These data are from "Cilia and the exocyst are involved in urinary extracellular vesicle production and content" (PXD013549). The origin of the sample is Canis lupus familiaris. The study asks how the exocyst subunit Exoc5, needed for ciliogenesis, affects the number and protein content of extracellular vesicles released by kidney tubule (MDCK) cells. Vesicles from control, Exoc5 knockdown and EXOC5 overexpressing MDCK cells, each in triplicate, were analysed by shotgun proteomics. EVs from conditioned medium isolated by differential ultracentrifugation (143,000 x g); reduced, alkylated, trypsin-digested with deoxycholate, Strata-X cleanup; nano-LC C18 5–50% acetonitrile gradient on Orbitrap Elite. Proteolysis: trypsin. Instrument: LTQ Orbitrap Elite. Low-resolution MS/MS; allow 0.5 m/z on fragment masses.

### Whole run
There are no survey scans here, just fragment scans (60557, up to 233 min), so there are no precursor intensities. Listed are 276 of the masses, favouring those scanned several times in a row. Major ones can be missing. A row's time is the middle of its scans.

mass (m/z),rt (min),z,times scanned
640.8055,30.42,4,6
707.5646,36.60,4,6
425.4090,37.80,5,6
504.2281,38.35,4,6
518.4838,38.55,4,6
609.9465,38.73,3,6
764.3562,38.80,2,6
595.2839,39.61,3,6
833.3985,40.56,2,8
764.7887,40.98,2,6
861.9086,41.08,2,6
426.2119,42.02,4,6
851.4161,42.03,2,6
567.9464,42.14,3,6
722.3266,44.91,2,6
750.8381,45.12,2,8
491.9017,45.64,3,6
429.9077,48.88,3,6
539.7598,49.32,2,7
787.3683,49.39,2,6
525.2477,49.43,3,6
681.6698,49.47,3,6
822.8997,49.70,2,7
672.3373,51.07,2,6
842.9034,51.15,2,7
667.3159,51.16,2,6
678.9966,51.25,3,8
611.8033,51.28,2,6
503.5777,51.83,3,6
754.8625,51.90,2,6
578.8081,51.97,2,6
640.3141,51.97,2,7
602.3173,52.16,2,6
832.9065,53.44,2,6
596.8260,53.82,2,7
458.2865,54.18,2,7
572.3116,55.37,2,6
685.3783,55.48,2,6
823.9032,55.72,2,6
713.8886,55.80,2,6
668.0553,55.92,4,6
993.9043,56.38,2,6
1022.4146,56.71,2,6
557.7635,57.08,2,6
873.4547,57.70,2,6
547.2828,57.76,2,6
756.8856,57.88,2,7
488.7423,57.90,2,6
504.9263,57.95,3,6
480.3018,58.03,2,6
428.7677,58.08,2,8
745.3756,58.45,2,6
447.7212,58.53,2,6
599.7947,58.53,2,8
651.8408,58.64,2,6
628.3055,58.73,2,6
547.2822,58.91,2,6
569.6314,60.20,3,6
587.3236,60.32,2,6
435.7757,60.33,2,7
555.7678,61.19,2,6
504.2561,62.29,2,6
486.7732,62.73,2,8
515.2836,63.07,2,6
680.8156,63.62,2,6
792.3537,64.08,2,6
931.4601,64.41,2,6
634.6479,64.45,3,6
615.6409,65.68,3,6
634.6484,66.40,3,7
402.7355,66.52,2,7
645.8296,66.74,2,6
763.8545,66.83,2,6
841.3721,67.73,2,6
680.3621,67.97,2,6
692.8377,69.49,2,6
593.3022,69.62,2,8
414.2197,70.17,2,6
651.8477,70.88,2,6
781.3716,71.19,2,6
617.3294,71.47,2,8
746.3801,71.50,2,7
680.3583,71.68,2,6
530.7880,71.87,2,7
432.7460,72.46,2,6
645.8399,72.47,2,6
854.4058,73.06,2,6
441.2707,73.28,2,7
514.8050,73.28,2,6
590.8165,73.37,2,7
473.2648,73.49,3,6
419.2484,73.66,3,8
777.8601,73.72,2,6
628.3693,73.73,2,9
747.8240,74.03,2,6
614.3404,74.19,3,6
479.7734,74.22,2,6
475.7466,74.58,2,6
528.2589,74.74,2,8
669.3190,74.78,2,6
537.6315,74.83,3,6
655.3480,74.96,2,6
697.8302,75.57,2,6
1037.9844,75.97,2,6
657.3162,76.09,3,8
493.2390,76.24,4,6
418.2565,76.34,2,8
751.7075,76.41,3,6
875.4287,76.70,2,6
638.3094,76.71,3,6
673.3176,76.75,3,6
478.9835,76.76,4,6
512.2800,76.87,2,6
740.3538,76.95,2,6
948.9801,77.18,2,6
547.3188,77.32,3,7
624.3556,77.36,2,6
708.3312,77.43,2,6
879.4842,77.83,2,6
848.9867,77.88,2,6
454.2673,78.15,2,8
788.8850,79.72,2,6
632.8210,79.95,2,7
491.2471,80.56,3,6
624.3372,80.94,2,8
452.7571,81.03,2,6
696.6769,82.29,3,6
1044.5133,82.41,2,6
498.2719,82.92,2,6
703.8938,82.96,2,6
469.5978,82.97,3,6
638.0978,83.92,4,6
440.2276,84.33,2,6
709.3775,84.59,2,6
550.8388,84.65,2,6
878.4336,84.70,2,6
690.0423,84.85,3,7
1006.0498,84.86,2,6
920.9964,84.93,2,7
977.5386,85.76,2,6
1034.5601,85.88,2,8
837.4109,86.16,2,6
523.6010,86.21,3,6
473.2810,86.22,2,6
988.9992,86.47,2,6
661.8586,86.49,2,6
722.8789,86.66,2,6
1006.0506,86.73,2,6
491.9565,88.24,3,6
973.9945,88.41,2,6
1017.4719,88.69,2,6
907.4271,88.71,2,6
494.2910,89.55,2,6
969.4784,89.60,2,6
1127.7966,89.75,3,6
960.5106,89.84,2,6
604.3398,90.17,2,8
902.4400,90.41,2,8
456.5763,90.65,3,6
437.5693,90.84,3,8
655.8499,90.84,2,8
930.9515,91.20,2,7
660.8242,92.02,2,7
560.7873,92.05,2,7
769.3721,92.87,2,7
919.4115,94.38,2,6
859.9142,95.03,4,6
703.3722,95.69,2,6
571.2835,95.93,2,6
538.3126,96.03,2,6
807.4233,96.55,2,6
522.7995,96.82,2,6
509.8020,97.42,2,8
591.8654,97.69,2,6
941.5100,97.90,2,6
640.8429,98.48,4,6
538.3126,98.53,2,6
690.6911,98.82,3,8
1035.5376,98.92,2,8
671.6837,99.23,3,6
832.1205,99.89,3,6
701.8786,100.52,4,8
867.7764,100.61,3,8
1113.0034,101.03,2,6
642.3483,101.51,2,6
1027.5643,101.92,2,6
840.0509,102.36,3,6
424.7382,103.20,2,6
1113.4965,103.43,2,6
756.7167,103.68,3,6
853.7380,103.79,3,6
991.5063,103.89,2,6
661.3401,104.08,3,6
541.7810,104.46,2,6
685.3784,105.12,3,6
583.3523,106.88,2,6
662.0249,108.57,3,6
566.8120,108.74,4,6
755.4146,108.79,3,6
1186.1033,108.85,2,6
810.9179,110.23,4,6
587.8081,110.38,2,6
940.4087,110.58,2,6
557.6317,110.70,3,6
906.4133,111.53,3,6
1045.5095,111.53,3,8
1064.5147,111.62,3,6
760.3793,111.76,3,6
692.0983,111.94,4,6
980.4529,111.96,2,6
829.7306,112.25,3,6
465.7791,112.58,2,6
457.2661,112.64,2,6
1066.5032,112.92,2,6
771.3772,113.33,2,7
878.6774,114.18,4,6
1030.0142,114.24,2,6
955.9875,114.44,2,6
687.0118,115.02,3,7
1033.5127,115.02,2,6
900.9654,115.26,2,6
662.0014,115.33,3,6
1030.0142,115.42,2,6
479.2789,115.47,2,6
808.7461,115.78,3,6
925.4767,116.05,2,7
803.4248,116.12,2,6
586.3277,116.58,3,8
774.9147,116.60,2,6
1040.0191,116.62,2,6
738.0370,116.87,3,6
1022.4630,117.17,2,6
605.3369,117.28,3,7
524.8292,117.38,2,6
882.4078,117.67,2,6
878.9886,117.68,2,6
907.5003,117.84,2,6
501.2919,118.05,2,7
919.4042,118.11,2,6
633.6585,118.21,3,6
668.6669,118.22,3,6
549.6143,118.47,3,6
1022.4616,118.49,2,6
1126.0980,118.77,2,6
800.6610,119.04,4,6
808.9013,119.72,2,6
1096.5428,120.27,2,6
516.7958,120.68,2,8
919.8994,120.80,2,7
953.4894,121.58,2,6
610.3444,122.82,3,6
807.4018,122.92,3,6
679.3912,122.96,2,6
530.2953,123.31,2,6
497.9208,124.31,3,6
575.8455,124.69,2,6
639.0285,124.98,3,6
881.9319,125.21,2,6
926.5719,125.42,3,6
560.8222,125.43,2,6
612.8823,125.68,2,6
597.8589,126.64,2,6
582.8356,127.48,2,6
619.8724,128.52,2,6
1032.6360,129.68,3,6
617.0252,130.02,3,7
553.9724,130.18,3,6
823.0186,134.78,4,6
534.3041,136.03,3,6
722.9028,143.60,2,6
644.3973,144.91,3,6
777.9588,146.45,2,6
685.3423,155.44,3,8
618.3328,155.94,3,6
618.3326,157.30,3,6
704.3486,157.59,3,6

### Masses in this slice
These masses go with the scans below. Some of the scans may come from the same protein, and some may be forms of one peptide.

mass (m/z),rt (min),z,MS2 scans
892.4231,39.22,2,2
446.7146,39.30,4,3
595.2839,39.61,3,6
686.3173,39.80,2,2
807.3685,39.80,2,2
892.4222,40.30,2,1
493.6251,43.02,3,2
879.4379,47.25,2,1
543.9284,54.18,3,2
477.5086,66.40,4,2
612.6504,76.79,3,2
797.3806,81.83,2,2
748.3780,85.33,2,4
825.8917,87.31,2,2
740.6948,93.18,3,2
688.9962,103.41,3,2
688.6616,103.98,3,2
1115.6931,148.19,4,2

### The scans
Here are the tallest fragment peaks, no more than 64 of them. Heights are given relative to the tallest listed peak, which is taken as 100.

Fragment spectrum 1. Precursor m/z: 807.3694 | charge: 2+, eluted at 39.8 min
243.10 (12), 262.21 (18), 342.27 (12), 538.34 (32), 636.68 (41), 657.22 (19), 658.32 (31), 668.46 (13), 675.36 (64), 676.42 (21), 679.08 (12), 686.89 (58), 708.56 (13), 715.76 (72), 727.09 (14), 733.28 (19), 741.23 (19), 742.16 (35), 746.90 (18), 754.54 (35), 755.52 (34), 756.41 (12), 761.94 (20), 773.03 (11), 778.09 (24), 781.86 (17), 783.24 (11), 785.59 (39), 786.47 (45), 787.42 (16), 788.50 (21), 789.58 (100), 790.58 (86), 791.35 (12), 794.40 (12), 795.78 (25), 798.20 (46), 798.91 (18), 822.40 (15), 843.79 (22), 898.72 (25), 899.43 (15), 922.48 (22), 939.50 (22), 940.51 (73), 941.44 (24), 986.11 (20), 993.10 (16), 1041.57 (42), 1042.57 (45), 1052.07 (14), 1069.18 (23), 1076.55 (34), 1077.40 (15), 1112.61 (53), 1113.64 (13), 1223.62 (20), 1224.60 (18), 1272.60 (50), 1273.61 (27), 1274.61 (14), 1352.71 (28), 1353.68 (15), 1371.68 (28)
Annotation: {"y2 +SR": 262.21, "y4 +FE": 538.34, "y5 +H": 675.36, "y7 +HQ": 940.51, "y8 +T": 1041.57, "y9 +A": 1112.61, "y10 +C[Carbamidomethyl]": 1272.60, "y11 +V": 1371.68, "b2 +NQ": 243.10, "b3 +V": 342.27, "b8": 939.50, "b9 +H": 1076.55, "b10 +F": 1223.62, "b11 +E": 1352.71, "y6-NH3": 786.47, "b7-NH3": 794.40, "b8-NH3 or y7-H2O": 922.48, "p-H2O^2+": 798.20, "y5 isotope": 676.42, "y6-NH3 isotope": 787.42, "y7 isotope": 941.44, "b9 isotope": 1077.40, "y9 isotope": 1113.64, "b10 isotope": 1224.60, "y10 isotope": 1273.61}
Best candidate: NQVC[Carbamidomethyl]ATHQHFESR, probability 99%
Protein: Unconventional myosin-Ib (MYO1B, A0A8C0YZX8)

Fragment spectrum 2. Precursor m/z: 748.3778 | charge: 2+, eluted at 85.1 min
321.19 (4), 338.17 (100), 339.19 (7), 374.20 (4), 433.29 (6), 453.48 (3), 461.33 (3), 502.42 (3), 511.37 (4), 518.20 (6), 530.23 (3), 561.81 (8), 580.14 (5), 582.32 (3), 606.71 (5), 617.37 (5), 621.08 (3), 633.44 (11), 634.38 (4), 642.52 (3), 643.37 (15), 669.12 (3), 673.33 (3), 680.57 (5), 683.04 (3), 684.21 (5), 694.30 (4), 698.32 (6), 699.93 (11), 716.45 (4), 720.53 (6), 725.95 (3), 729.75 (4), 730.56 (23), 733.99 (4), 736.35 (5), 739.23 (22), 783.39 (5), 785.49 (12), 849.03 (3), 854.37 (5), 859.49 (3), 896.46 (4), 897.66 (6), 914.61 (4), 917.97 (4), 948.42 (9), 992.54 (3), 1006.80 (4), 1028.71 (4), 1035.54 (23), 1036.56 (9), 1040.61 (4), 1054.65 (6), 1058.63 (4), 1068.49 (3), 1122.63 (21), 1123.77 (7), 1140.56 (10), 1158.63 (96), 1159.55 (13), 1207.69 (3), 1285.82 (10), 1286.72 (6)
Annotation: {"y2 +YR": 338.17, "y4 +ED": 582.32, "y8": 1035.54, "y9 +S": 1122.63, "y9^2+": 561.81, "y10 +Y": 1285.82, "y10^2+": 643.37, "y11^2+ +I": 699.93, "b3 +PIY": 374.20, "b4 +S": 461.33, "b8": 914.61, "b10 +ED": 1158.63, "y2-NH3": 321.19, "b8-H2O": 896.46, "b10-H2O": 1140.56, "a4": 433.29, "p-H2O^2+": 739.23, "y8 isotope": 1036.56, "y9 isotope": 1123.77, "b10 isotope": 1159.55, "y10 isotope": 1286.72}
Best candidate: PIYSPEKVEDYR, probability 99%
Protein: Unconventional myosin-Ib (MYO1B, A0A8C0YZX8)

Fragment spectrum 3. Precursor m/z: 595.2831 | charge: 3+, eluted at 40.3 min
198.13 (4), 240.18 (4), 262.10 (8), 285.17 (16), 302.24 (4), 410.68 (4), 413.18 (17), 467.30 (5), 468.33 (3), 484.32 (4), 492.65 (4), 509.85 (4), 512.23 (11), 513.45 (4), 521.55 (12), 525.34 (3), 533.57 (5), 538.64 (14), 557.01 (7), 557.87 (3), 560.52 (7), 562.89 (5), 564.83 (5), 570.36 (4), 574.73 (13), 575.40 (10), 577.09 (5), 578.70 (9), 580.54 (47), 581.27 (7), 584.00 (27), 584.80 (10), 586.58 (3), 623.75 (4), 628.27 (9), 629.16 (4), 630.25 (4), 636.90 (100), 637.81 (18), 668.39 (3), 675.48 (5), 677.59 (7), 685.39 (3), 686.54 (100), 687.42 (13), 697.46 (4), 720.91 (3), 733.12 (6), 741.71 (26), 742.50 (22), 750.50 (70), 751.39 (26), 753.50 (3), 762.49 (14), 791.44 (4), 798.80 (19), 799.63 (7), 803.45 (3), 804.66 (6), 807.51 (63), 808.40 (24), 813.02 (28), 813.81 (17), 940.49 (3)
Compared with scan 1, this peptide measures about 170.10 Da heavier. Recurring here: that scan's y2, y5 and y7. Moved by the same mass: scan 1's b2 to 413.18 (b3 here), b3 to 512.23 (b4 here).
Annotation: {"y2 +SR": 262.10, "y5 +HFE": 675.48, "y6 +Q": 803.45, "y7 +H": 940.49, "y8^2+ +T": 521.55, "y10^2+ +C[Carbamidomethyl]A": 636.90, "y11^2+ +V": 686.54, "y12^2+ +Q": 750.50, "y13^2+ +N": 807.51, "b2 +[Carbamidomethyl]-LN": 285.17, "b3 +Q": 413.18, "b4 +V": 512.23, "b10^2+": 623.75, "b11^2+ +F": 697.46}
Best candidate: [Carbamidomethyl]-LNQVC[Carbamidomethyl]ATHQHFESR, probability 85%; alternatively something else, probability 15%
Protein: Unconventional myosin-Ib (MYO1B, A0A8C0YZX8)

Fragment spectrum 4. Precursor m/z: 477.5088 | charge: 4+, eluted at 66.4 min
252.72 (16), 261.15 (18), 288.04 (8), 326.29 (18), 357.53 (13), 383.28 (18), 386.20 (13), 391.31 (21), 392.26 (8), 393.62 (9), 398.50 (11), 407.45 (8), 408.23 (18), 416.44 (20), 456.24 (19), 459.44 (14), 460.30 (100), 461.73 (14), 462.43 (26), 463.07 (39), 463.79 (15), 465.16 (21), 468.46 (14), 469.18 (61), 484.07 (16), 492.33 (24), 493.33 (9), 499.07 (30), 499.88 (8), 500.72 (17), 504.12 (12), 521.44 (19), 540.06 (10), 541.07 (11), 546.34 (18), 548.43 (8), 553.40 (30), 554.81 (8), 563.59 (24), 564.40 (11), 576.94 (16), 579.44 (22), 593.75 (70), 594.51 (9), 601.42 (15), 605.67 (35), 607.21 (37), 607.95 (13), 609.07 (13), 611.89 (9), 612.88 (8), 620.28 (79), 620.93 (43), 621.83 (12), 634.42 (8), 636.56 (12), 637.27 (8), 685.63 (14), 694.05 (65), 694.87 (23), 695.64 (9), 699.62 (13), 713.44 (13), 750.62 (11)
Annotation: {"y2 +IR": 288.04, "y3 +Q": 416.44, "y4 +H": 553.40, "y5 +C[Carbamidomethyl]": 713.44, "y8^2+ +ALV": 499.07, "y9^2+ +E": 563.59, "y10^2+ +N": 620.28, "y11^2+ +F": 694.05, "y11^3+": 463.07, "y12^2+ +I": 750.62, "y15^3+ +AAH": 593.75, "b4": 408.23, "b5 +I": 521.44, "b10^2+": 548.43}
Best candidate: KAAHIFNEALVC[Carbamidomethyl]HQIR, probability 99%
Protein: Unconventional myosin-Ib (MYO1B, A0A8C0YZX8)

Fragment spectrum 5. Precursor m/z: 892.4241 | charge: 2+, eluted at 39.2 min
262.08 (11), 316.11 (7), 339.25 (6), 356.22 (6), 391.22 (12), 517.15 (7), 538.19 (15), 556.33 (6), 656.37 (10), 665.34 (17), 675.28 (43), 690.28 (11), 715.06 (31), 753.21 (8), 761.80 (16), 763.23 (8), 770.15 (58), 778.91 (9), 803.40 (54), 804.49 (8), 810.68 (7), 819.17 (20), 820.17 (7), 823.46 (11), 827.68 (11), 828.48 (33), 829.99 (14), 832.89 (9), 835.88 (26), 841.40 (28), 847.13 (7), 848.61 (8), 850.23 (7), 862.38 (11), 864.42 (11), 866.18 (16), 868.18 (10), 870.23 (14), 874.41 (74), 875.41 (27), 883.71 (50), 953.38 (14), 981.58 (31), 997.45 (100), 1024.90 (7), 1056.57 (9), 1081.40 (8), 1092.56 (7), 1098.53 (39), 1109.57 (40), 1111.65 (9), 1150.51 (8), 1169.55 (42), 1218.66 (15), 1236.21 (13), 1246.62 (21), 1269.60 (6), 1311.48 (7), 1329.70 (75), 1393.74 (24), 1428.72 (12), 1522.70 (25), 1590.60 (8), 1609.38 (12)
The same neutral mass as scan 3, at another charge. A modification may sit on another residue here, which would move the fragments between the two sites. Recurring here: that scan's y2, y5 and y6.
Annotation: {"y2 +SR": 262.08, "y3 +E": 391.22, "y4 +F": 538.19, "y5 +H": 675.28, "y6 +Q": 803.40, "y7 +H[Carbamidomethyl]": 997.45, "y8 +T": 1098.53, "y9 +A": 1169.55, "y10 +C[Carbamidomethyl]": 1329.70, "y10^2+": 665.34, "y11 +V": 1428.72, "y11^2+": 715.06, "y12^2+ +Q": 778.91, "y13^2+ +N": 835.88, "b3 +LNQ": 356.22, "b8": 981.58, "b9 +Q": 1109.57, "b10 +H": 1246.62, "b11 +F": 1393.74, "b12 +E": 1522.70, "y10-H2O": 1311.48, "y10-H2O^2+": 656.37, "b3-NH3": 339.25, "b9-NH3": 1092.56, "p-H2O^2+": 883.71, "y6 isotope": 804.49}
Best candidate: LNQVC[Carbamidomethyl]ATH[Carbamidomethyl]QHFESR, probability 90%
Protein: Unconventional myosin-Ib (MYO1B, A0A8C0YZX8)

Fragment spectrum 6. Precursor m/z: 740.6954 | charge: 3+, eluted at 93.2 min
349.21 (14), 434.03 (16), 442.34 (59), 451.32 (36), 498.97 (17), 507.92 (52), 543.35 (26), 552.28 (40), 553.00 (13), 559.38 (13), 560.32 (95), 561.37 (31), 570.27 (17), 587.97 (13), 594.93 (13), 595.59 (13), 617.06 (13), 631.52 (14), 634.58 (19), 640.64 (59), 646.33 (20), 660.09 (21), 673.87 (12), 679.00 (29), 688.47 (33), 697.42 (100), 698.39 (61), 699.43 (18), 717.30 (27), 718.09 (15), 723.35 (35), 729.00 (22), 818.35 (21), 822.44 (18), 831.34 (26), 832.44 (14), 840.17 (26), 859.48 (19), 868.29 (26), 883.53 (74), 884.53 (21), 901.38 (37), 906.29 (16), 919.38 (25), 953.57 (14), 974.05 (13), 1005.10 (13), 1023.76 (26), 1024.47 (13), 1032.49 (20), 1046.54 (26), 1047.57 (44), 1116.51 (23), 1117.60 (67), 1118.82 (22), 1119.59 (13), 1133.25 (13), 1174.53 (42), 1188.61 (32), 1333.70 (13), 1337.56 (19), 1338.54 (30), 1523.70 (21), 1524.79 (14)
Annotation: {"y5": 560.32, "y6 +H": 697.42, "y6^2+": 349.21, "y7 +W": 883.53, "y7^2+": 442.34, "y8 +Y": 1046.54, "y9 +A": 1117.60, "y9^2+": 559.38, "y10 +A": 1188.61, "y10^2+": 594.93, "b5": 646.33, "b6 +A": 717.30, "b7 +T": 818.35, "b8 +T": 919.38, "b10^2+ +IA": 552.28, "b11 +A": 1174.53, "b11^2+": 587.97, "b12 +Y": 1337.56, "b13 +W": 1523.70, "b14^2+ +H": 831.34, "b15^2+ +G": 859.48, "b17^2+ +TQ": 974.05, "b9-H2O^2+": 507.92, "y5-NH3 or b10-H2O^2+": 543.35, "b18^2+ or y18-H2O^2+": 1023.76, "b9 or y18^2+": 1032.49, "y5 isotope": 561.37, "y7 isotope": 884.53, "b13 isotope": 1524.79}
Best candidate: RC[Carbamidomethyl]EEAATTIAAYWHGTQVR, probability 99%
Protein: a variant or close relative of Unconventional myosin-Ib (MYO1B, A0A8C0YZX8)

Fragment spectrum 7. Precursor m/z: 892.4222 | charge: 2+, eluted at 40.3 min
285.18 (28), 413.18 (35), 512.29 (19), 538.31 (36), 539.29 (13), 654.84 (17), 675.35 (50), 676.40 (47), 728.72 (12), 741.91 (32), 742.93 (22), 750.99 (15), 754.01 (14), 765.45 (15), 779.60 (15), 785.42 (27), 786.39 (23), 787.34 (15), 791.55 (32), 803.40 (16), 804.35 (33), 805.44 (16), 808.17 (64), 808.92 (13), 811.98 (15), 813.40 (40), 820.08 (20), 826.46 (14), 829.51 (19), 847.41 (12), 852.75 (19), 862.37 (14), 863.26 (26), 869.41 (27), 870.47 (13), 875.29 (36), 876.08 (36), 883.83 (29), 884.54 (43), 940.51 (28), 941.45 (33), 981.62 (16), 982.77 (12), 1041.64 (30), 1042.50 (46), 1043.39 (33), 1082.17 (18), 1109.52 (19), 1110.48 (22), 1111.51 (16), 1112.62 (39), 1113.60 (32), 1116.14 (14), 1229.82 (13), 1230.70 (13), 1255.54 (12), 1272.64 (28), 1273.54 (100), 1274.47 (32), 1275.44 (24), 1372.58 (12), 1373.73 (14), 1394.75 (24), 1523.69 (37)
Same neutral mass as scan 3, at another charge and at about the same time. Recurring here: that scan's b2, b3, b4, y5, y6 and y7.
Annotation: {"y4": 538.31, "y5 +H": 675.35, "y6 +Q": 803.40, "y7 +H": 940.51, "y8 +T": 1041.64, "y9 +A": 1112.62, "y10 +C[Carbamidomethyl]": 1272.64, "b2 +[Carbamidomethyl]-LN": 285.18, "b3 +Q": 413.18, "b4 +V": 512.29, "b8": 981.62, "b9 +Q": 1109.52, "y6-H2O": 785.42, "y10-NH3": 1255.54, "b7-H2O": 826.46, "y4 isotope": 539.29, "b8 isotope": 982.77, "y9 isotope": 1113.60}
Best candidate: [Carbamidomethyl]-LNQVC[Carbamidomethyl]ATHQHFESR, probability 65%; alternatively something else, probability 35%
Protein: Unconventional myosin-Ib (MYO1B, A0A8C0YZX8), if the peptide is right

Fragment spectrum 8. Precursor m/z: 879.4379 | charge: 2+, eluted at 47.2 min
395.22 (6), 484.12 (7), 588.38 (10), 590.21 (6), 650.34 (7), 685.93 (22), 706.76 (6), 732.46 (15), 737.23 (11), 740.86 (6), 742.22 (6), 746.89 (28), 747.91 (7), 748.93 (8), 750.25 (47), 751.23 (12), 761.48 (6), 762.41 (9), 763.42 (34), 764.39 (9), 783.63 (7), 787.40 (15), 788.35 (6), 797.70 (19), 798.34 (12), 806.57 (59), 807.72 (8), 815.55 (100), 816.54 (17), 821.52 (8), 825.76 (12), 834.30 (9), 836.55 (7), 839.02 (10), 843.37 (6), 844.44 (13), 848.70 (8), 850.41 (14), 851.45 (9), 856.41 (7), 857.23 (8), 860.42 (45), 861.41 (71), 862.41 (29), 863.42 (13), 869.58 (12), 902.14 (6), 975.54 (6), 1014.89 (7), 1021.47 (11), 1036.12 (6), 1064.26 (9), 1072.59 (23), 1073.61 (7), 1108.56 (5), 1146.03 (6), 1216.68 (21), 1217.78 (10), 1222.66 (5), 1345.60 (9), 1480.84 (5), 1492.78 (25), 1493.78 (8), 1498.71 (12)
Annotation: {"y5": 650.34, "y8 +THS": 975.54, "y9 +P": 1072.59, "y11 +GS": 1216.68, "y12 +E": 1345.60, "y13 +F": 1492.78, "y13^2+": 746.89, "y14^2+ +H": 815.55, "b9": 1021.47, "b10 +S": 1108.56, "b11 +N": 1222.66, "b13 +FE": 1498.71, "b13^2+": 750.25, "b3-H2O": 395.22, "b13-H2O": 1480.84, "b14^2+ or y14-H2O^2+": 806.57, "y9 isotope": 1073.61, "y11 isotope": 1217.78, "y13 isotope": 1493.78}
Best candidate: KHFEGSPTHSNFELK, probability 99%
Protein: Prostaglandin reductase 1 (PTGR1, A0A8C0MR59)

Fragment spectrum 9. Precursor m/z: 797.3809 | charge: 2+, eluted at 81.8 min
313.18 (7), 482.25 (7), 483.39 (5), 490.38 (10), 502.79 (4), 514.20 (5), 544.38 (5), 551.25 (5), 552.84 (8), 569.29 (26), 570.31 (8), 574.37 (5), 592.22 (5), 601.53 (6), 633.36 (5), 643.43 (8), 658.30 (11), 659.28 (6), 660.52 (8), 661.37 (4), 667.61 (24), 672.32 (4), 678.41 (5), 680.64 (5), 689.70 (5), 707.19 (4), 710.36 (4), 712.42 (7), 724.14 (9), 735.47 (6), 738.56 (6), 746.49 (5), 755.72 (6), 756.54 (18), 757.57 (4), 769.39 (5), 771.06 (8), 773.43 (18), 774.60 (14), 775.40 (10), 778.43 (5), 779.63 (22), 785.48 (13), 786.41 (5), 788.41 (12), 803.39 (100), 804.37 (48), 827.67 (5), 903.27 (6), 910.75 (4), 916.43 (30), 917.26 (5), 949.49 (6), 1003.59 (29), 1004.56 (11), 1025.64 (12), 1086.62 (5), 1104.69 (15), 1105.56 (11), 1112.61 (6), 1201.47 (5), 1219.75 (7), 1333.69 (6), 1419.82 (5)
Annotation: {"y3 +C[Carbamidomethyl]FR": 482.25, "y4 +S": 569.29, "y6 +PH": 803.39, "y7 +L": 916.43, "y8 +S": 1003.59, "y9 +T": 1104.69, "y9^2+": 552.84, "y10 +D": 1219.75, "y11 +N": 1333.69, "y11^2+": 667.61, "y12^2+ +L": 724.14, "b4": 490.38, "b6 +TS": 678.41, "b9 +LPH": 1025.64, "b10 +S": 1112.61, "b12 +C[Carbamidomethyl]F": 1419.82, "y4-H2O": 551.25, "y6-H2O": 785.48, "y9-H2O": 1086.62, "b5-NH3": 574.37, "b6-H2O": 660.52, "b7-H2O": 773.43, "p-H2O^2+": 788.41, "y4 isotope": 570.31, "y6 isotope": 804.37, "y7 isotope": 917.26, "y8 isotope": 1004.56, "y9 isotope": 1105.56}
Best candidate: FLNDTSLPHSC[Carbamidomethyl]FR, probability 99%
Protein: Unconventional myosin-Ib (MYO1B, A0A8C0YZX8)

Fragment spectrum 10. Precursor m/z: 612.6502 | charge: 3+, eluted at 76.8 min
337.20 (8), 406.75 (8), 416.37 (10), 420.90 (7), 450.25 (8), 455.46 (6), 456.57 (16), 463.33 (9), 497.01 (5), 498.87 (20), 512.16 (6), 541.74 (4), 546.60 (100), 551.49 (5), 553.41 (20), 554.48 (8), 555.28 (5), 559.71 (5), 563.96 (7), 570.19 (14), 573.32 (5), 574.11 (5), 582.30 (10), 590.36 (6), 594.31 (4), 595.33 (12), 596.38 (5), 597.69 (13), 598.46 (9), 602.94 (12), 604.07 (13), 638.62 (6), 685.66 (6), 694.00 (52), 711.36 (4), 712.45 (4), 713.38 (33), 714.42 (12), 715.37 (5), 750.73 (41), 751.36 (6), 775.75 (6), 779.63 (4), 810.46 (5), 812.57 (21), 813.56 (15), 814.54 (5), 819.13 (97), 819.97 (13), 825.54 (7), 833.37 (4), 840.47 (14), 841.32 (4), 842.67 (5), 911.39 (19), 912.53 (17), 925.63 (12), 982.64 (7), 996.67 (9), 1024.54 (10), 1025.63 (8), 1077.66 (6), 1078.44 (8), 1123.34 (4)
Against scan 4, the neutral mass is about 71.08 Da lighter. Shared peaks include scan 4's y3, y4, y5, y8^2+, y11^2+ and y12^2+. Moved by the same mass, divided by the ion's charge: scan 4's b4 to 337.20 (b3 here), b5 to 450.25 (b4 here), y15^3+ to 570.19 (y14^3+ here).
Annotation: {"y3 +QIR": 416.37, "y4 +H": 553.41, "y5 +C[Carbamidomethyl]": 713.38, "y6 +V": 812.57, "y6^2+": 406.75, "y7 +L": 925.63, "y8 +A": 996.67, "y8^2+": 498.87, "y11^2+ +FNE": 694.00, "y12^2+ +I": 750.73, "y13^2+ +H": 819.13, "y13^3+": 546.60, "y14^3+ +A": 570.19, "b3 +[Carbamidomethyl]-AAH": 337.20, "b4 +I": 450.25, "b6 +FN": 711.36, "b7 +E": 840.47, "b7^2+": 420.90, "b8 +A": 911.39, "b8^2+": 456.57, "b9 +L": 1024.54, "y7^2+ or y11^3+": 463.33, "y4 isotope": 554.48, "y5 isotope": 714.42, "b7 isotope": 841.32}
Best candidate: [Carbamidomethyl]-AAHIFNEALVC[Carbamidomethyl]HQIR, probability 65%; alternatively something else, probability 35%
Protein: Unconventional myosin-Ib (MYO1B, A0A8C0YZX8), if the peptide is right

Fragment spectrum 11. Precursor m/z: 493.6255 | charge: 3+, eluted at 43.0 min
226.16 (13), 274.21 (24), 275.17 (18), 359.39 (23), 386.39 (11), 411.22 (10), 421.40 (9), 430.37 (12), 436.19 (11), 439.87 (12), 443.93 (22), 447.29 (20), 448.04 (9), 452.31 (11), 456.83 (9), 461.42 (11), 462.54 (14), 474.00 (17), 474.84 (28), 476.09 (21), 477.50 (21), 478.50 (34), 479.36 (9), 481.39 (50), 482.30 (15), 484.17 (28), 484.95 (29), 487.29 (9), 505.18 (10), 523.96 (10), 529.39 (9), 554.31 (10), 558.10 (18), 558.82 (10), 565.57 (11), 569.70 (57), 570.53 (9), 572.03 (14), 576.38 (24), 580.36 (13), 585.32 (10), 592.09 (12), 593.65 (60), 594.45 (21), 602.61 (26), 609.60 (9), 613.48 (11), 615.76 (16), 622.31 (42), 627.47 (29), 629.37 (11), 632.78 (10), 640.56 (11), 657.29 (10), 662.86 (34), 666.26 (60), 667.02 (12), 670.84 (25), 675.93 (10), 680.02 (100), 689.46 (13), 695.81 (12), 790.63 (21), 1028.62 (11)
Annotation: {"y4": 505.18, "y5 +A": 576.38, "y6 +I": 689.46, "y9 +PEL": 1028.62, "y11^2+ +PK": 627.47, "y12^2+ +A": 662.86, "b3 +GPA": 226.16, "b8": 790.63, "b9^2+ +I": 452.31}
Best candidate: GPAPKPELIATEKK, probability 99%
Protein: CD2-associated protein (CD2AP, A0A8P0N565)

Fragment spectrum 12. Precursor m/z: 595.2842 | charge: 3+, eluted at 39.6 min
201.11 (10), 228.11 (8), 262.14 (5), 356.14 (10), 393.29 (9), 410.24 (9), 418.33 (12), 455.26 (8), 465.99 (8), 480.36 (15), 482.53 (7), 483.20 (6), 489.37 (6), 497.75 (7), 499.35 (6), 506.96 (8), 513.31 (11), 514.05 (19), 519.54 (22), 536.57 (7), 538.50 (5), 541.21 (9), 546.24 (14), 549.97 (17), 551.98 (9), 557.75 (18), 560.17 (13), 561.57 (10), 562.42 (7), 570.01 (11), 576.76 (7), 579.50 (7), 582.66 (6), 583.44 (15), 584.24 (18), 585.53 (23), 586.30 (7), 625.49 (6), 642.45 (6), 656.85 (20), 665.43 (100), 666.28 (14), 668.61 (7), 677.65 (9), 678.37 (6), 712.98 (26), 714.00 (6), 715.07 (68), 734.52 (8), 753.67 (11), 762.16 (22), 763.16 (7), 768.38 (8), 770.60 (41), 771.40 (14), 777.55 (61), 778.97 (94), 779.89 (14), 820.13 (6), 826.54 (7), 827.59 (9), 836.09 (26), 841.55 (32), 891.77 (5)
Annotation: {"y2 +SR": 262.14, "y7^2+": 499.35, "y8^2+ +T": 549.97, "y9^2+ +A": 585.53, "y10^2+ +C[Carbamidomethyl]": 665.43, "y11^2+ +V": 715.07, "y12^2+ +Q": 778.97, "y13^2+ +N": 836.09, "y13^3+": 557.75, "b2 +LN": 228.11, "b3 +Q": 356.14, "b4 +V": 455.26, "b12^2+": 762.16}
Best candidate: LNQVC[Carbamidomethyl]ATHQH[Carbamidomethyl]FESR, probability 35%; alternatively LNQVC[Carbamidomethyl]ATH[Carbamidomethyl]QHFESR, probability 35%; alternatively LNQVC[Carbamidomethyl]ATHQHFE[Carbamidomethyl]SR, probability 5%; alternatively something else, probability 25%
Protein: Unconventional myosin-Ib (MYO1B, A0A8C0YZX8), if the peptide is right

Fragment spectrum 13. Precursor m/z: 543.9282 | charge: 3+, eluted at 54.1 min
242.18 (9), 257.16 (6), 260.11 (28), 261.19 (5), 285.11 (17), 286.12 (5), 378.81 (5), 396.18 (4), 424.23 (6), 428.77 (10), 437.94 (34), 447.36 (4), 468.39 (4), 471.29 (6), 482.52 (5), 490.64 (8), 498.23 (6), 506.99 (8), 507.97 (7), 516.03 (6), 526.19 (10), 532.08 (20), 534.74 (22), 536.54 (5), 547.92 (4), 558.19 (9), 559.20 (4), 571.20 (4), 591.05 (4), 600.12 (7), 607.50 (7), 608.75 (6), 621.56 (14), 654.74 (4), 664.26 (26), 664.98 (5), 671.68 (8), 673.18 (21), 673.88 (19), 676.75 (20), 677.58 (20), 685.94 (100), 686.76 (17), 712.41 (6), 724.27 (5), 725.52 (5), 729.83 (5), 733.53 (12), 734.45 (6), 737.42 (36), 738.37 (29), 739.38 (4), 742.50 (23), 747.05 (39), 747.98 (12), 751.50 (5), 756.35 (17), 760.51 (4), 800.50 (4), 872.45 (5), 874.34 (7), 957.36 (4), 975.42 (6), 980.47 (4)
Relative to scan 8, the neutral mass is about 128.10 Da lighter. Shared peaks include that scan's y8 and y13^2+. Shifted by that mass, divided by the ion's charge: that scan's b10 to 980.47 (b9 here), b13^2+ to 685.94 (b12^2+ here).
Annotation: {"y2 +LK": 260.11, "y6": 737.42, "y7 +H": 874.34, "y7^2+": 437.94, "y8 +T": 975.42, "y11^2+ +GSP": 608.75, "y12^2+ +E": 673.18, "y13^2+ +F": 747.05, "b2 +HF": 285.11, "b4 +EG": 471.29, "b5 +S": 558.19, "b7 +PT": 756.35, "b7^2+": 378.81, "b8^2+ +H": 447.36, "b9 +S": 980.47, "b9^2+": 490.64, "b11^2+ +NF": 621.56, "b12^2+ +E": 685.94, "b13^2+ +L": 742.50, "y2-H2O": 242.18, "y7-H2O^2+": 428.77, "y12-H2O^2+": 664.26, "b3-H2O": 396.18, "b12-H2O^2+": 676.75, "b13-H2O^2+": 733.53, "a2": 257.16, "b5 isotope": 559.20}
Best candidate: HFEGSPTHSNFELK, probability 99%
Protein: Prostaglandin reductase 1 (PTGR1, A0A8C0MR59)

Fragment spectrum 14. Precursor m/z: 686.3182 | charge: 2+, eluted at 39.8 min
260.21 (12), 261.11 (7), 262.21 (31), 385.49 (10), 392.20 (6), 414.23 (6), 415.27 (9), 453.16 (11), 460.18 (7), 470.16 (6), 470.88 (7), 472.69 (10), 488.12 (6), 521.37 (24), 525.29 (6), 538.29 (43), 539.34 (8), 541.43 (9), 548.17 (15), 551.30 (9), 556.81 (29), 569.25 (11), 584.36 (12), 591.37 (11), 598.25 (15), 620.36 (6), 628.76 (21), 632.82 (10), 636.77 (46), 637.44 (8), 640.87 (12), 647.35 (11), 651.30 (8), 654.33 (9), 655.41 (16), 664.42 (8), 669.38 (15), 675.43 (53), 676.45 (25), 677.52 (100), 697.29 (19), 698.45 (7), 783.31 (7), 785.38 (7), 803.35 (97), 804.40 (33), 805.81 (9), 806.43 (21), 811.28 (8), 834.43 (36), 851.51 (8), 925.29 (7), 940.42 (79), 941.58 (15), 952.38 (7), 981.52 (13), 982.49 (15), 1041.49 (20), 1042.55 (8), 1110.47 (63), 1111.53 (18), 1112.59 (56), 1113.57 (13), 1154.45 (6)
Relative to scan 1, this peptide measures about 242.10 Da lighter. Shared peaks include that scan's y2, y4, y5, y7, y8 and y9. Shifted by that mass: scan 1's b8 to 697.29 (b6 here), b9 to 834.43 (b7 here), b10 to 981.52 (b8 here), b11 to 1110.47 (b9 here).
Annotation: {"y2 +SR": 262.21, "y4 +FE": 538.29, "y5 +H": 675.43, "y6 +Q": 803.35, "y7 +H": 940.42, "y7^2+": 470.88, "y8 +T": 1041.49, "y8^2+": 521.37, "y9 +A": 1112.59, "y9^2+": 556.81, "y10^2+ +C[Carbamidomethyl]": 636.77, "b2 +VC[Carbamidomethyl]": 260.21, "b5 +ATH": 569.25, "b6 +Q": 697.29, "b7 +H": 834.43, "b8 +F": 981.52, "b9 +E": 1110.47, "y6-H2O": 785.38, "b4-H2O": 414.23, "b5-H2O": 551.30, "a7": 806.43, "p-H2O^2+": 677.52, "y4 isotope": 539.34, "y5 isotope": 676.45, "b6 isotope": 698.45, "y6 isotope": 804.40, "y7 isotope": 941.58, "y8 isotope": 1042.55, "b9 isotope": 1111.53, "y9 isotope": 1113.57}
Best candidate: VC[Carbamidomethyl]ATHQHFESR, probability 99%
Protein: Unconventional myosin-Ib (MYO1B, A0A8C0YZX8)

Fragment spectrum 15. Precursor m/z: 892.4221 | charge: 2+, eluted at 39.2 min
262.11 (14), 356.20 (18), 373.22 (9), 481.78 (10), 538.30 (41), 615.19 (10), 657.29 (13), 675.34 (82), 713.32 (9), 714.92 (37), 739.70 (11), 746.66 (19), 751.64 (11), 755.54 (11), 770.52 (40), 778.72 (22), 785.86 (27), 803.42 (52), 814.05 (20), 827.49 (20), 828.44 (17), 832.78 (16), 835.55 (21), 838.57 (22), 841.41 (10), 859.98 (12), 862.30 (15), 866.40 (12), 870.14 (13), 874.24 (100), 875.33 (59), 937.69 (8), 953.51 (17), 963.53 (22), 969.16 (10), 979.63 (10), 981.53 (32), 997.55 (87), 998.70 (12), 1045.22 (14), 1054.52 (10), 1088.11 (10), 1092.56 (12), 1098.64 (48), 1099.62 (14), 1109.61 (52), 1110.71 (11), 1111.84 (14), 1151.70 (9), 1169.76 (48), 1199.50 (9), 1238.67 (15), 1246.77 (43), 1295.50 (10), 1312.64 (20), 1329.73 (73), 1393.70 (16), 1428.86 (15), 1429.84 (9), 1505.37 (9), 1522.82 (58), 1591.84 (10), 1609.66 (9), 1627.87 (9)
Same neutral mass as scan 3, in a different charge state. A modification may sit on another residue here, which would move the fragments between the two sites. Shared peaks include that scan's y2, y5 and y6.
Annotation: {"y2 +SR": 262.11, "y4 +FE": 538.30, "y5 +H": 675.34, "y6 +Q": 803.42, "y7 +H[Carbamidomethyl]": 997.55, "y8 +T": 1098.64, "y9 +A": 1169.76, "y10 +C[Carbamidomethyl]": 1329.73, "y11 +V": 1428.86, "y11^2+": 714.92, "b3 +LNQ": 356.20, "b8": 981.53, "b9 +Q": 1109.61, "b10 +H": 1246.77, "b11 +F": 1393.70, "b12 +E": 1522.82, "y3-H2O": 373.22, "y10-NH3": 1312.64, "b8-H2O": 963.53, "b9-NH3": 1092.56, "b13-H2O": 1591.84, "a8": 953.51, "y7 isotope": 998.70, "y8 isotope": 1099.62, "b9 isotope": 1110.71, "y11 isotope": 1429.84}
Best candidate: LNQVC[Carbamidomethyl]ATH[Carbamidomethyl]QHFESR, probability 90%
Protein: Unconventional myosin-Ib (MYO1B, A0A8C0YZX8)

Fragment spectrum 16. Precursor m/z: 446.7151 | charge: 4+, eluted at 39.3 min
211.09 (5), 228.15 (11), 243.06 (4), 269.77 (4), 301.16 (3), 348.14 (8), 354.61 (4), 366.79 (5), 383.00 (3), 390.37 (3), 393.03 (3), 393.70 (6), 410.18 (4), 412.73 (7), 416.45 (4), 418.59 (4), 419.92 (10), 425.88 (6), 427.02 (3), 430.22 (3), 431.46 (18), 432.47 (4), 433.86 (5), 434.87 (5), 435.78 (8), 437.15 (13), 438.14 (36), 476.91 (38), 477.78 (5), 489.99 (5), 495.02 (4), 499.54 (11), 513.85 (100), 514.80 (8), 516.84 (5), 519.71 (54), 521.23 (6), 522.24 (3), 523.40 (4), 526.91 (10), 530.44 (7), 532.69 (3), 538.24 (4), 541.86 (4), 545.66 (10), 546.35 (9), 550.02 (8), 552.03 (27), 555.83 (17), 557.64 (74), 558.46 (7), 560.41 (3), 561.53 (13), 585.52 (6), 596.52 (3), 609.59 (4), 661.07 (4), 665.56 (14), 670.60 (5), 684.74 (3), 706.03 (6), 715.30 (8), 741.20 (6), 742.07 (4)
Annotation: {"y4": 538.24, "y7^2+ +HQH[Carbamidomethyl]": 499.54, "y8^2+ +T": 550.02, "y10^2+ +C[Carbamidomethyl]A": 665.56, "y11^3+ +V": 476.91, "y12^3+ +Q": 519.71, "y13^3+ +N": 557.64, "b2 +LN": 228.15, "b9^2+": 526.91, "b4-H2O": 437.15, "b4-NH3 or y10-H2O^3+": 438.14, "y5-NH3 or y11^2+": 715.30}
Best candidate: LNQVC[Carbamidomethyl]ATHQH[Carbamidomethyl]FESR, probability 75%; alternatively LNQVC[Carbamidomethyl]ATH[Carbamidomethyl]QHFESR, probability 15%; alternatively something else, probability 10%
Protein: Unconventional myosin-Ib (MYO1B, A0A8C0YZX8)

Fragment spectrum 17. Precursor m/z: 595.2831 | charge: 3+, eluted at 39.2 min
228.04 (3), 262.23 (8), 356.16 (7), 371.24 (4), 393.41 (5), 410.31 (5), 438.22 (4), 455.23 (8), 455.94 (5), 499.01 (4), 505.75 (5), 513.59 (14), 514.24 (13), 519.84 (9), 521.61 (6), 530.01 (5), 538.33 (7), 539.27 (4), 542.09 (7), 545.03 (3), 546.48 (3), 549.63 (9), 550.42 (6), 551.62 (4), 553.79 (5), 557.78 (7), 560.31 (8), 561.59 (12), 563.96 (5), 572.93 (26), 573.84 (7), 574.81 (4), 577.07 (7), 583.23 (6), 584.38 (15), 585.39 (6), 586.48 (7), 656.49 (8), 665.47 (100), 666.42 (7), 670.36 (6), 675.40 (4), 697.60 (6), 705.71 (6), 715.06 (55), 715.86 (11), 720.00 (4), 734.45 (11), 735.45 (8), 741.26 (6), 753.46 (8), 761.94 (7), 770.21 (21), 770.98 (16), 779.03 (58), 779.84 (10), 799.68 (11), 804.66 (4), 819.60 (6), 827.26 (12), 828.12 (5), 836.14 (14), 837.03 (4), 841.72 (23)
Same neutral mass as scan 15, in a different charge state and at about the same time. Recurring here: that scan's b3, y2, y4, y5 and y11^2+.
Annotation: {"y2 +SR": 262.23, "y4 +FE": 538.33, "y5 +H": 675.40, "y8^2+ +TH[Carbamidomethyl]Q": 549.63, "y10^2+ +C[Carbamidomethyl]A": 665.47, "y11^2+ +V": 715.06, "y12^2+ +Q": 779.03, "y12^3+": 519.84, "y13^2+ +N": 836.14, "b2 +LN": 228.04, "b3 +Q": 356.16, "b4 +V": 455.23}
Best candidate: LNQVC[Carbamidomethyl]ATH[Carbamidomethyl]QHFESR, probability 65%; alternatively LNQVC[Carbamidomethyl]ATHQH[Carbamidomethyl]FESR, probability 10%; alternatively something else, probability 25%
Protein: Unconventional myosin-Ib (MYO1B, A0A8C0YZX8), if the peptide is right

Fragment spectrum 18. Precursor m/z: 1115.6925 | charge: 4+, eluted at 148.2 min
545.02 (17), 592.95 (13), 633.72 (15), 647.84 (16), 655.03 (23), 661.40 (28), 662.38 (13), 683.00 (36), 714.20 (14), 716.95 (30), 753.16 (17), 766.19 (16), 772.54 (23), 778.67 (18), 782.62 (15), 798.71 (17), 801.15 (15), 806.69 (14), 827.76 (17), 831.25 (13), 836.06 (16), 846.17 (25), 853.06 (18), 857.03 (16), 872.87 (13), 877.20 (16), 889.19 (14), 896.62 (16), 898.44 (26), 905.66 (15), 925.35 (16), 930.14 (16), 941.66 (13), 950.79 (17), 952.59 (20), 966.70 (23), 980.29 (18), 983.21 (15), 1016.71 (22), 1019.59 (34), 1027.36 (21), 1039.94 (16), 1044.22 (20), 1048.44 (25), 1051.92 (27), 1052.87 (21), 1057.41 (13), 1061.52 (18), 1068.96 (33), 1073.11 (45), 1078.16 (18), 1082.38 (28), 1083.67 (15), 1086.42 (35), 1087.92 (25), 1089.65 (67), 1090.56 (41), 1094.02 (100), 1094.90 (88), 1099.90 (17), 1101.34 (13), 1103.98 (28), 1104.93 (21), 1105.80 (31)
Annotation: nothing assigned
Best candidate: unidentified

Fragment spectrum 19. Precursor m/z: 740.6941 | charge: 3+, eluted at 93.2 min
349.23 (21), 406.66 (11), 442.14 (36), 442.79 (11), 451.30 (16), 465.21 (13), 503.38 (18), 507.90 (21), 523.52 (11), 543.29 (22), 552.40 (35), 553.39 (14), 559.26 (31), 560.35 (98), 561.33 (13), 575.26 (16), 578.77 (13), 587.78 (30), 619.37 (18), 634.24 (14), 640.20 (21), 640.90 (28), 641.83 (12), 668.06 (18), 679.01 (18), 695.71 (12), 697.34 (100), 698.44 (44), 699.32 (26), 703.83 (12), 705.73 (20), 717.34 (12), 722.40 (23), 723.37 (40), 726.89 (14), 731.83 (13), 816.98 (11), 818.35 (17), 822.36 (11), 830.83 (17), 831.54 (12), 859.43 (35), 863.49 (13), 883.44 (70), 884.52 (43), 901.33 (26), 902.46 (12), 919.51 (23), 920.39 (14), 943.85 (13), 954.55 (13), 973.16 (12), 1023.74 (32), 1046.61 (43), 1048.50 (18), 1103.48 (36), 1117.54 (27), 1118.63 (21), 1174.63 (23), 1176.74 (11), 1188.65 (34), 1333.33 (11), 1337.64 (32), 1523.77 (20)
The same precursor as scan 6 and at about the same time. The peaks in common include scan 6's y5, y6, y6^2+, y7, y8, y9, y9^2+ and y10.
Annotation: {"y4": 503.38, "y5 +G": 560.35, "y6 +H": 697.34, "y6^2+": 349.23, "y7 +W": 883.44, "y8 +Y": 1046.61, "y9 +A": 1117.54, "y9^2+": 559.26, "y10 +A": 1188.65, "b4": 575.26, "b6 +AA": 717.34, "b7 +T": 818.35, "b8 +T": 919.51, "b10 +IA": 1103.48, "b10^2+": 552.40, "b11 +A": 1174.63, "b11^2+": 587.78, "b12 +Y": 1337.64, "b13 +W": 1523.77, "b14^2+ +H": 830.83, "b15^2+ +G": 859.43, "b18^2+ +TQV": 1023.74, "b9-H2O^2+": 507.90, "b11-H2O^2+": 578.77, "y5-NH3 or b10-H2O^2+": 543.29, "b14-NH3^2+ or b14-H2O^2+": 822.36, "y5 isotope": 561.33, "y6 isotope": 698.44, "y7 isotope": 884.52, "b8 isotope": 920.39, "y9 isotope": 1118.63}
Best candidate: RC[Carbamidomethyl]EEAATTIAAYWHGTQVR, probability 99%
Protein: a variant or close relative of Unconventional myosin-Ib (MYO1B, A0A8C0YZX8)

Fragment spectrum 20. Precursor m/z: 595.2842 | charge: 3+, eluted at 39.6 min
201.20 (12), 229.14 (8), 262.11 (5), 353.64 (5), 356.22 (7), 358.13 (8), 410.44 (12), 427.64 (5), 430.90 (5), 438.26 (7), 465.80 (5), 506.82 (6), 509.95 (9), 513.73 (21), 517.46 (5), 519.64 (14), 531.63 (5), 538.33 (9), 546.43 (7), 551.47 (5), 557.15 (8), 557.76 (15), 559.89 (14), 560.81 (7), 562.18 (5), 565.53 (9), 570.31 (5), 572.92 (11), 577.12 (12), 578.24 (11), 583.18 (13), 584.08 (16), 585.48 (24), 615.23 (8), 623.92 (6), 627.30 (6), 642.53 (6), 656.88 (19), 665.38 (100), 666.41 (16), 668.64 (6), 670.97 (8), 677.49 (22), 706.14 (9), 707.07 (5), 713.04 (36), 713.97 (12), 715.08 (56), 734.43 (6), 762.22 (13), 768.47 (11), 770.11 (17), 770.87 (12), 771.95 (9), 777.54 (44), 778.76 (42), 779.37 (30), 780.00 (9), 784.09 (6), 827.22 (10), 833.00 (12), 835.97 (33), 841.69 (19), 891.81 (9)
Annotation: nothing assigned
Best candidate: unassigned

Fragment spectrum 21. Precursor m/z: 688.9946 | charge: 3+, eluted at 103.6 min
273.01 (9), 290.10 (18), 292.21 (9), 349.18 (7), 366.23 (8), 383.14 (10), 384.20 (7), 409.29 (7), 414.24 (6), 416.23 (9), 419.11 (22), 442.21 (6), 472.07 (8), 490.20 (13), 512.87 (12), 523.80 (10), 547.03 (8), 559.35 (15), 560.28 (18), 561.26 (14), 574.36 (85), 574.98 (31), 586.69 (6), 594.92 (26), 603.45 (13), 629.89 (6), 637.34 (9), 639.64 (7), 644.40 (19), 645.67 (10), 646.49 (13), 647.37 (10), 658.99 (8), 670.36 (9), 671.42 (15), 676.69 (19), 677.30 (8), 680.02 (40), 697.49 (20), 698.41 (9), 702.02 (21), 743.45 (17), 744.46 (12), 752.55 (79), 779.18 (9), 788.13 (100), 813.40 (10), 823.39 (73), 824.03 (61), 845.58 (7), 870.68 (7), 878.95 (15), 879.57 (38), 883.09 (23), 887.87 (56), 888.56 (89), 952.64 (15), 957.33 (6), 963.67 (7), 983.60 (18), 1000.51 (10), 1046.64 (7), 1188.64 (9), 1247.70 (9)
Annotation: {"y5": 560.28, "y6 +H": 697.49, "y6^2+": 349.18, "y7^2+ +W": 442.21, "y8 +Y": 1046.64, "y8^2+": 523.80, "y9^2+ +A": 559.35, "y10 +A": 1188.64, "y10^2+": 594.92, "y12^2+ +TI": 702.02, "y13^2+ +T": 752.55, "y14^2+ +A": 788.13, "y15^2+ +A": 823.39, "y16^2+ +E": 887.87, "y17^2+ +E": 952.64, "b2 +C[Carbamidomethyl]E": 290.10, "b3 +E": 419.11, "b4 +A": 490.20, "y16-H2O^2+": 878.95, "b4-H2O": 472.07, "y6 isotope": 698.41}
Best candidate: C[Carbamidomethyl]EEAATTIAAYWHGTQVR with an M+1 precursor, probability 99%
Protein: a variant or close relative of Unconventional myosin-Ib (MYO1B, A0A8C0YZX8)

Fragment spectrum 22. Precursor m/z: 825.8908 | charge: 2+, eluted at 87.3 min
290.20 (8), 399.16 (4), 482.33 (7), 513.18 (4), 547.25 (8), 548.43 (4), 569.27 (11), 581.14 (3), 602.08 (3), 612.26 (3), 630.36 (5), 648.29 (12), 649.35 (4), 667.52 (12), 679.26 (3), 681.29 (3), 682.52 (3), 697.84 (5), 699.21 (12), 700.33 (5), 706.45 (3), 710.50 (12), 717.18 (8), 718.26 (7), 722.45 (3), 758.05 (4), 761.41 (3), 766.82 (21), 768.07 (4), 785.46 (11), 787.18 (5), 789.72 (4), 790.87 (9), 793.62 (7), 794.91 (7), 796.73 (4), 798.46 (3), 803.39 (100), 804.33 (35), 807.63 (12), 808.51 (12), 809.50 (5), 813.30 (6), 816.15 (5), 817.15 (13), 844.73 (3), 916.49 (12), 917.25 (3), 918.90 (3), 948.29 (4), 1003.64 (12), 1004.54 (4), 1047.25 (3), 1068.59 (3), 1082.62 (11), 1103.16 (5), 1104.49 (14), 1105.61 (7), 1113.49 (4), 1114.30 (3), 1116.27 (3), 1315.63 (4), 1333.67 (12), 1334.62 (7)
Against scan 9, this peptide measures about 57.02 Da heavier. The peaks in common include that scan's y3, y4, y6, y7, y8, y9, y11 and y11^2+. Moved by the same mass: that scan's b4 to 547.25, b9 to 1082.62.
Annotation: {"y3 +C[Carbamidomethyl]FR": 482.33, "y4 +S": 569.27, "y5 +H": 706.45, "y6 +P": 803.39, "y7 +L": 916.49, "y8 +S": 1003.64, "y9 +T": 1104.49, "y11 +ND": 1333.67, "y11^2+": 667.52, "b4": 547.25, "b5 +T": 648.29, "b9": 1082.62, "y6-H2O": 785.46, "y11-H2O": 1315.63, "b5-H2O": 630.36, "a2": 290.20, "p-H2O^2+": 817.15, "b4 isotope": 548.43, "b5 isotope": 649.35, "y6 isotope": 804.33, "y8 isotope": 1004.54, "y9 isotope": 1105.61, "y11 isotope": 1334.62}
Best candidate: [Carbamidomethyl]-FLNDTSLPHSC[Carbamidomethyl]FR, probability 70%; alternatively something else, probability 30%
Protein: Unconventional myosin-Ib (MYO1B, A0A8C0YZX8), if the peptide is right

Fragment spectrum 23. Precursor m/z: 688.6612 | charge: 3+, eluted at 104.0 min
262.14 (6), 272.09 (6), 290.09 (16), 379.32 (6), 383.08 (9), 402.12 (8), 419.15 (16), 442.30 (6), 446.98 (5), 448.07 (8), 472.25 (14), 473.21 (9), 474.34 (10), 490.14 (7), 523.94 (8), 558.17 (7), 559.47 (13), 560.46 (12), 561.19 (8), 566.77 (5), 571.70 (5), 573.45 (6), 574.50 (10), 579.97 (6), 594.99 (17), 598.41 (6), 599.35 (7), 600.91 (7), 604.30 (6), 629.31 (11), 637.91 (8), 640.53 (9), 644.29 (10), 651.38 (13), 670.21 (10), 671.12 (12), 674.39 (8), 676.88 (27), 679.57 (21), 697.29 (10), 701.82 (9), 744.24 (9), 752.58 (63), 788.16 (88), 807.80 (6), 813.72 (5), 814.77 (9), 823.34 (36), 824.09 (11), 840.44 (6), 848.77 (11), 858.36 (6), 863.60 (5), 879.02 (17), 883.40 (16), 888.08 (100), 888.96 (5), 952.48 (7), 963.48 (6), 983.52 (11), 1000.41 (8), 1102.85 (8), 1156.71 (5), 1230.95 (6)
Relative to scan 19, the neutral mass is about 156.10 Da lighter. Recurring here: that scan's y6, y7 and y9^2+. Moved by the same mass, divided by the ion's charge: scan 19's b4 to 419.15 (b3 here), b6 to 561.19 (b5 here), b10^2+ to 474.34 (b9^2+ here).
Annotation: {"y6": 697.29, "y7 +W": 883.40, "y7^2+": 442.30, "y8^2+ +Y": 523.94, "y9^2+ +A": 559.47, "y10^2+ +A": 594.99, "y11^2+ +I": 651.38, "y12^2+ +T": 701.82, "y13^2+ +T": 752.58, "y14^2+ +A": 788.16, "y15^2+ +A": 823.34, "y16^2+ +E": 888.08, "y17^2+ +E": 952.48, "b2 +C[Carbamidomethyl]E": 290.09, "b3 +E": 419.15, "b4 +A": 490.14, "b5 +A": 561.19, "b9^2+": 474.34, "y16-H2O^2+": 879.02, "b2-H2O": 272.09, "b4-H2O": 472.25, "b6-H2O": 644.29, "b8-H2O": 858.36, "b10-H2O": 1000.41, "a2": 262.14}
Best candidate: C[Carbamidomethyl]EEAATTIAAYWHGTQVR, probability 99%
Protein: a variant or close relative of Unconventional myosin-Ib (MYO1B, A0A8C0YZX8)

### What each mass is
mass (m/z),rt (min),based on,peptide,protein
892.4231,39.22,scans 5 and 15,LNQVC[Carbamidomethyl]ATH[Carbamidomethyl]QHFESR,MYO1B
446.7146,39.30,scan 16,LNQVC[Carbamidomethyl]ATHQH[Carbamidomethyl]FESR (site uncertain),MYO1B
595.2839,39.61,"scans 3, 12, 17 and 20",[Carbamidomethyl]-LNQVC[Carbamidomethyl]ATHQHFESR,MYO1B
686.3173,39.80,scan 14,VC[Carbamidomethyl]ATHQHFESR,MYO1B
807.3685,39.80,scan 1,NQVC[Carbamidomethyl]ATHQHFESR,MYO1B
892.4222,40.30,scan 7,[Carbamidomethyl]-LNQVC[Carbamidomethyl]ATHQHFESR (uncertain),"MYO1B, if the peptide is right"
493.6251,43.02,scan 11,GPAPKPELIATEKK,CD2AP
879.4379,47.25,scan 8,KHFEGSPTHSNFELK,PTGR1
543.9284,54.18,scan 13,HFEGSPTHSNFELK,PTGR1
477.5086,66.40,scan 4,KAAHIFNEALVC[Carbamidomethyl]HQIR,MYO1B
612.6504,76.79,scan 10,[Carbamidomethyl]-AAHIFNEALVC[Carbamidomethyl]HQIR (uncertain),"MYO1B, if the peptide is right"
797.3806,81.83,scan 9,FLNDTSLPHSC[Carbamidomethyl]FR,MYO1B
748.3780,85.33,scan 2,PIYSPEKVEDYR,MYO1B
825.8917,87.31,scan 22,[Carbamidomethyl]-FLNDTSLPHSC[Carbamidomethyl]FR (uncertain),"MYO1B, if the peptide is right"
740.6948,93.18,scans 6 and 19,RC[Carbamidomethyl]EEAATTIAAYWHGTQVR,a variant or close relative of MYO1B
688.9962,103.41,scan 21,C[Carbamidomethyl]EEAATTIAAYWHGTQVR with an M+1 precursor,a variant or close relative of MYO1B
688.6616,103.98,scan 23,C[Carbamidomethyl]EEAATTIAAYWHGTQVR,a variant or close relative of MYO1B
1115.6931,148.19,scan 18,unknown,-

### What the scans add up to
- Scans 1, 2, 3, 4, 5, 6, 9, 14, 15, 16, 19, 21 and 23: 8 peptides of Unconventional myosin-Ib (MYO1B, A0A8C0YZX8) or of its close relatives. Scans 7, 10, 12, 17 and 22 may belong here too.
- Scans 8 and 13: 2 peptides of Prostaglandin reductase 1 (PTGR1, A0A8C0MR59). These scans cover residues 11-25 of its 329 residues.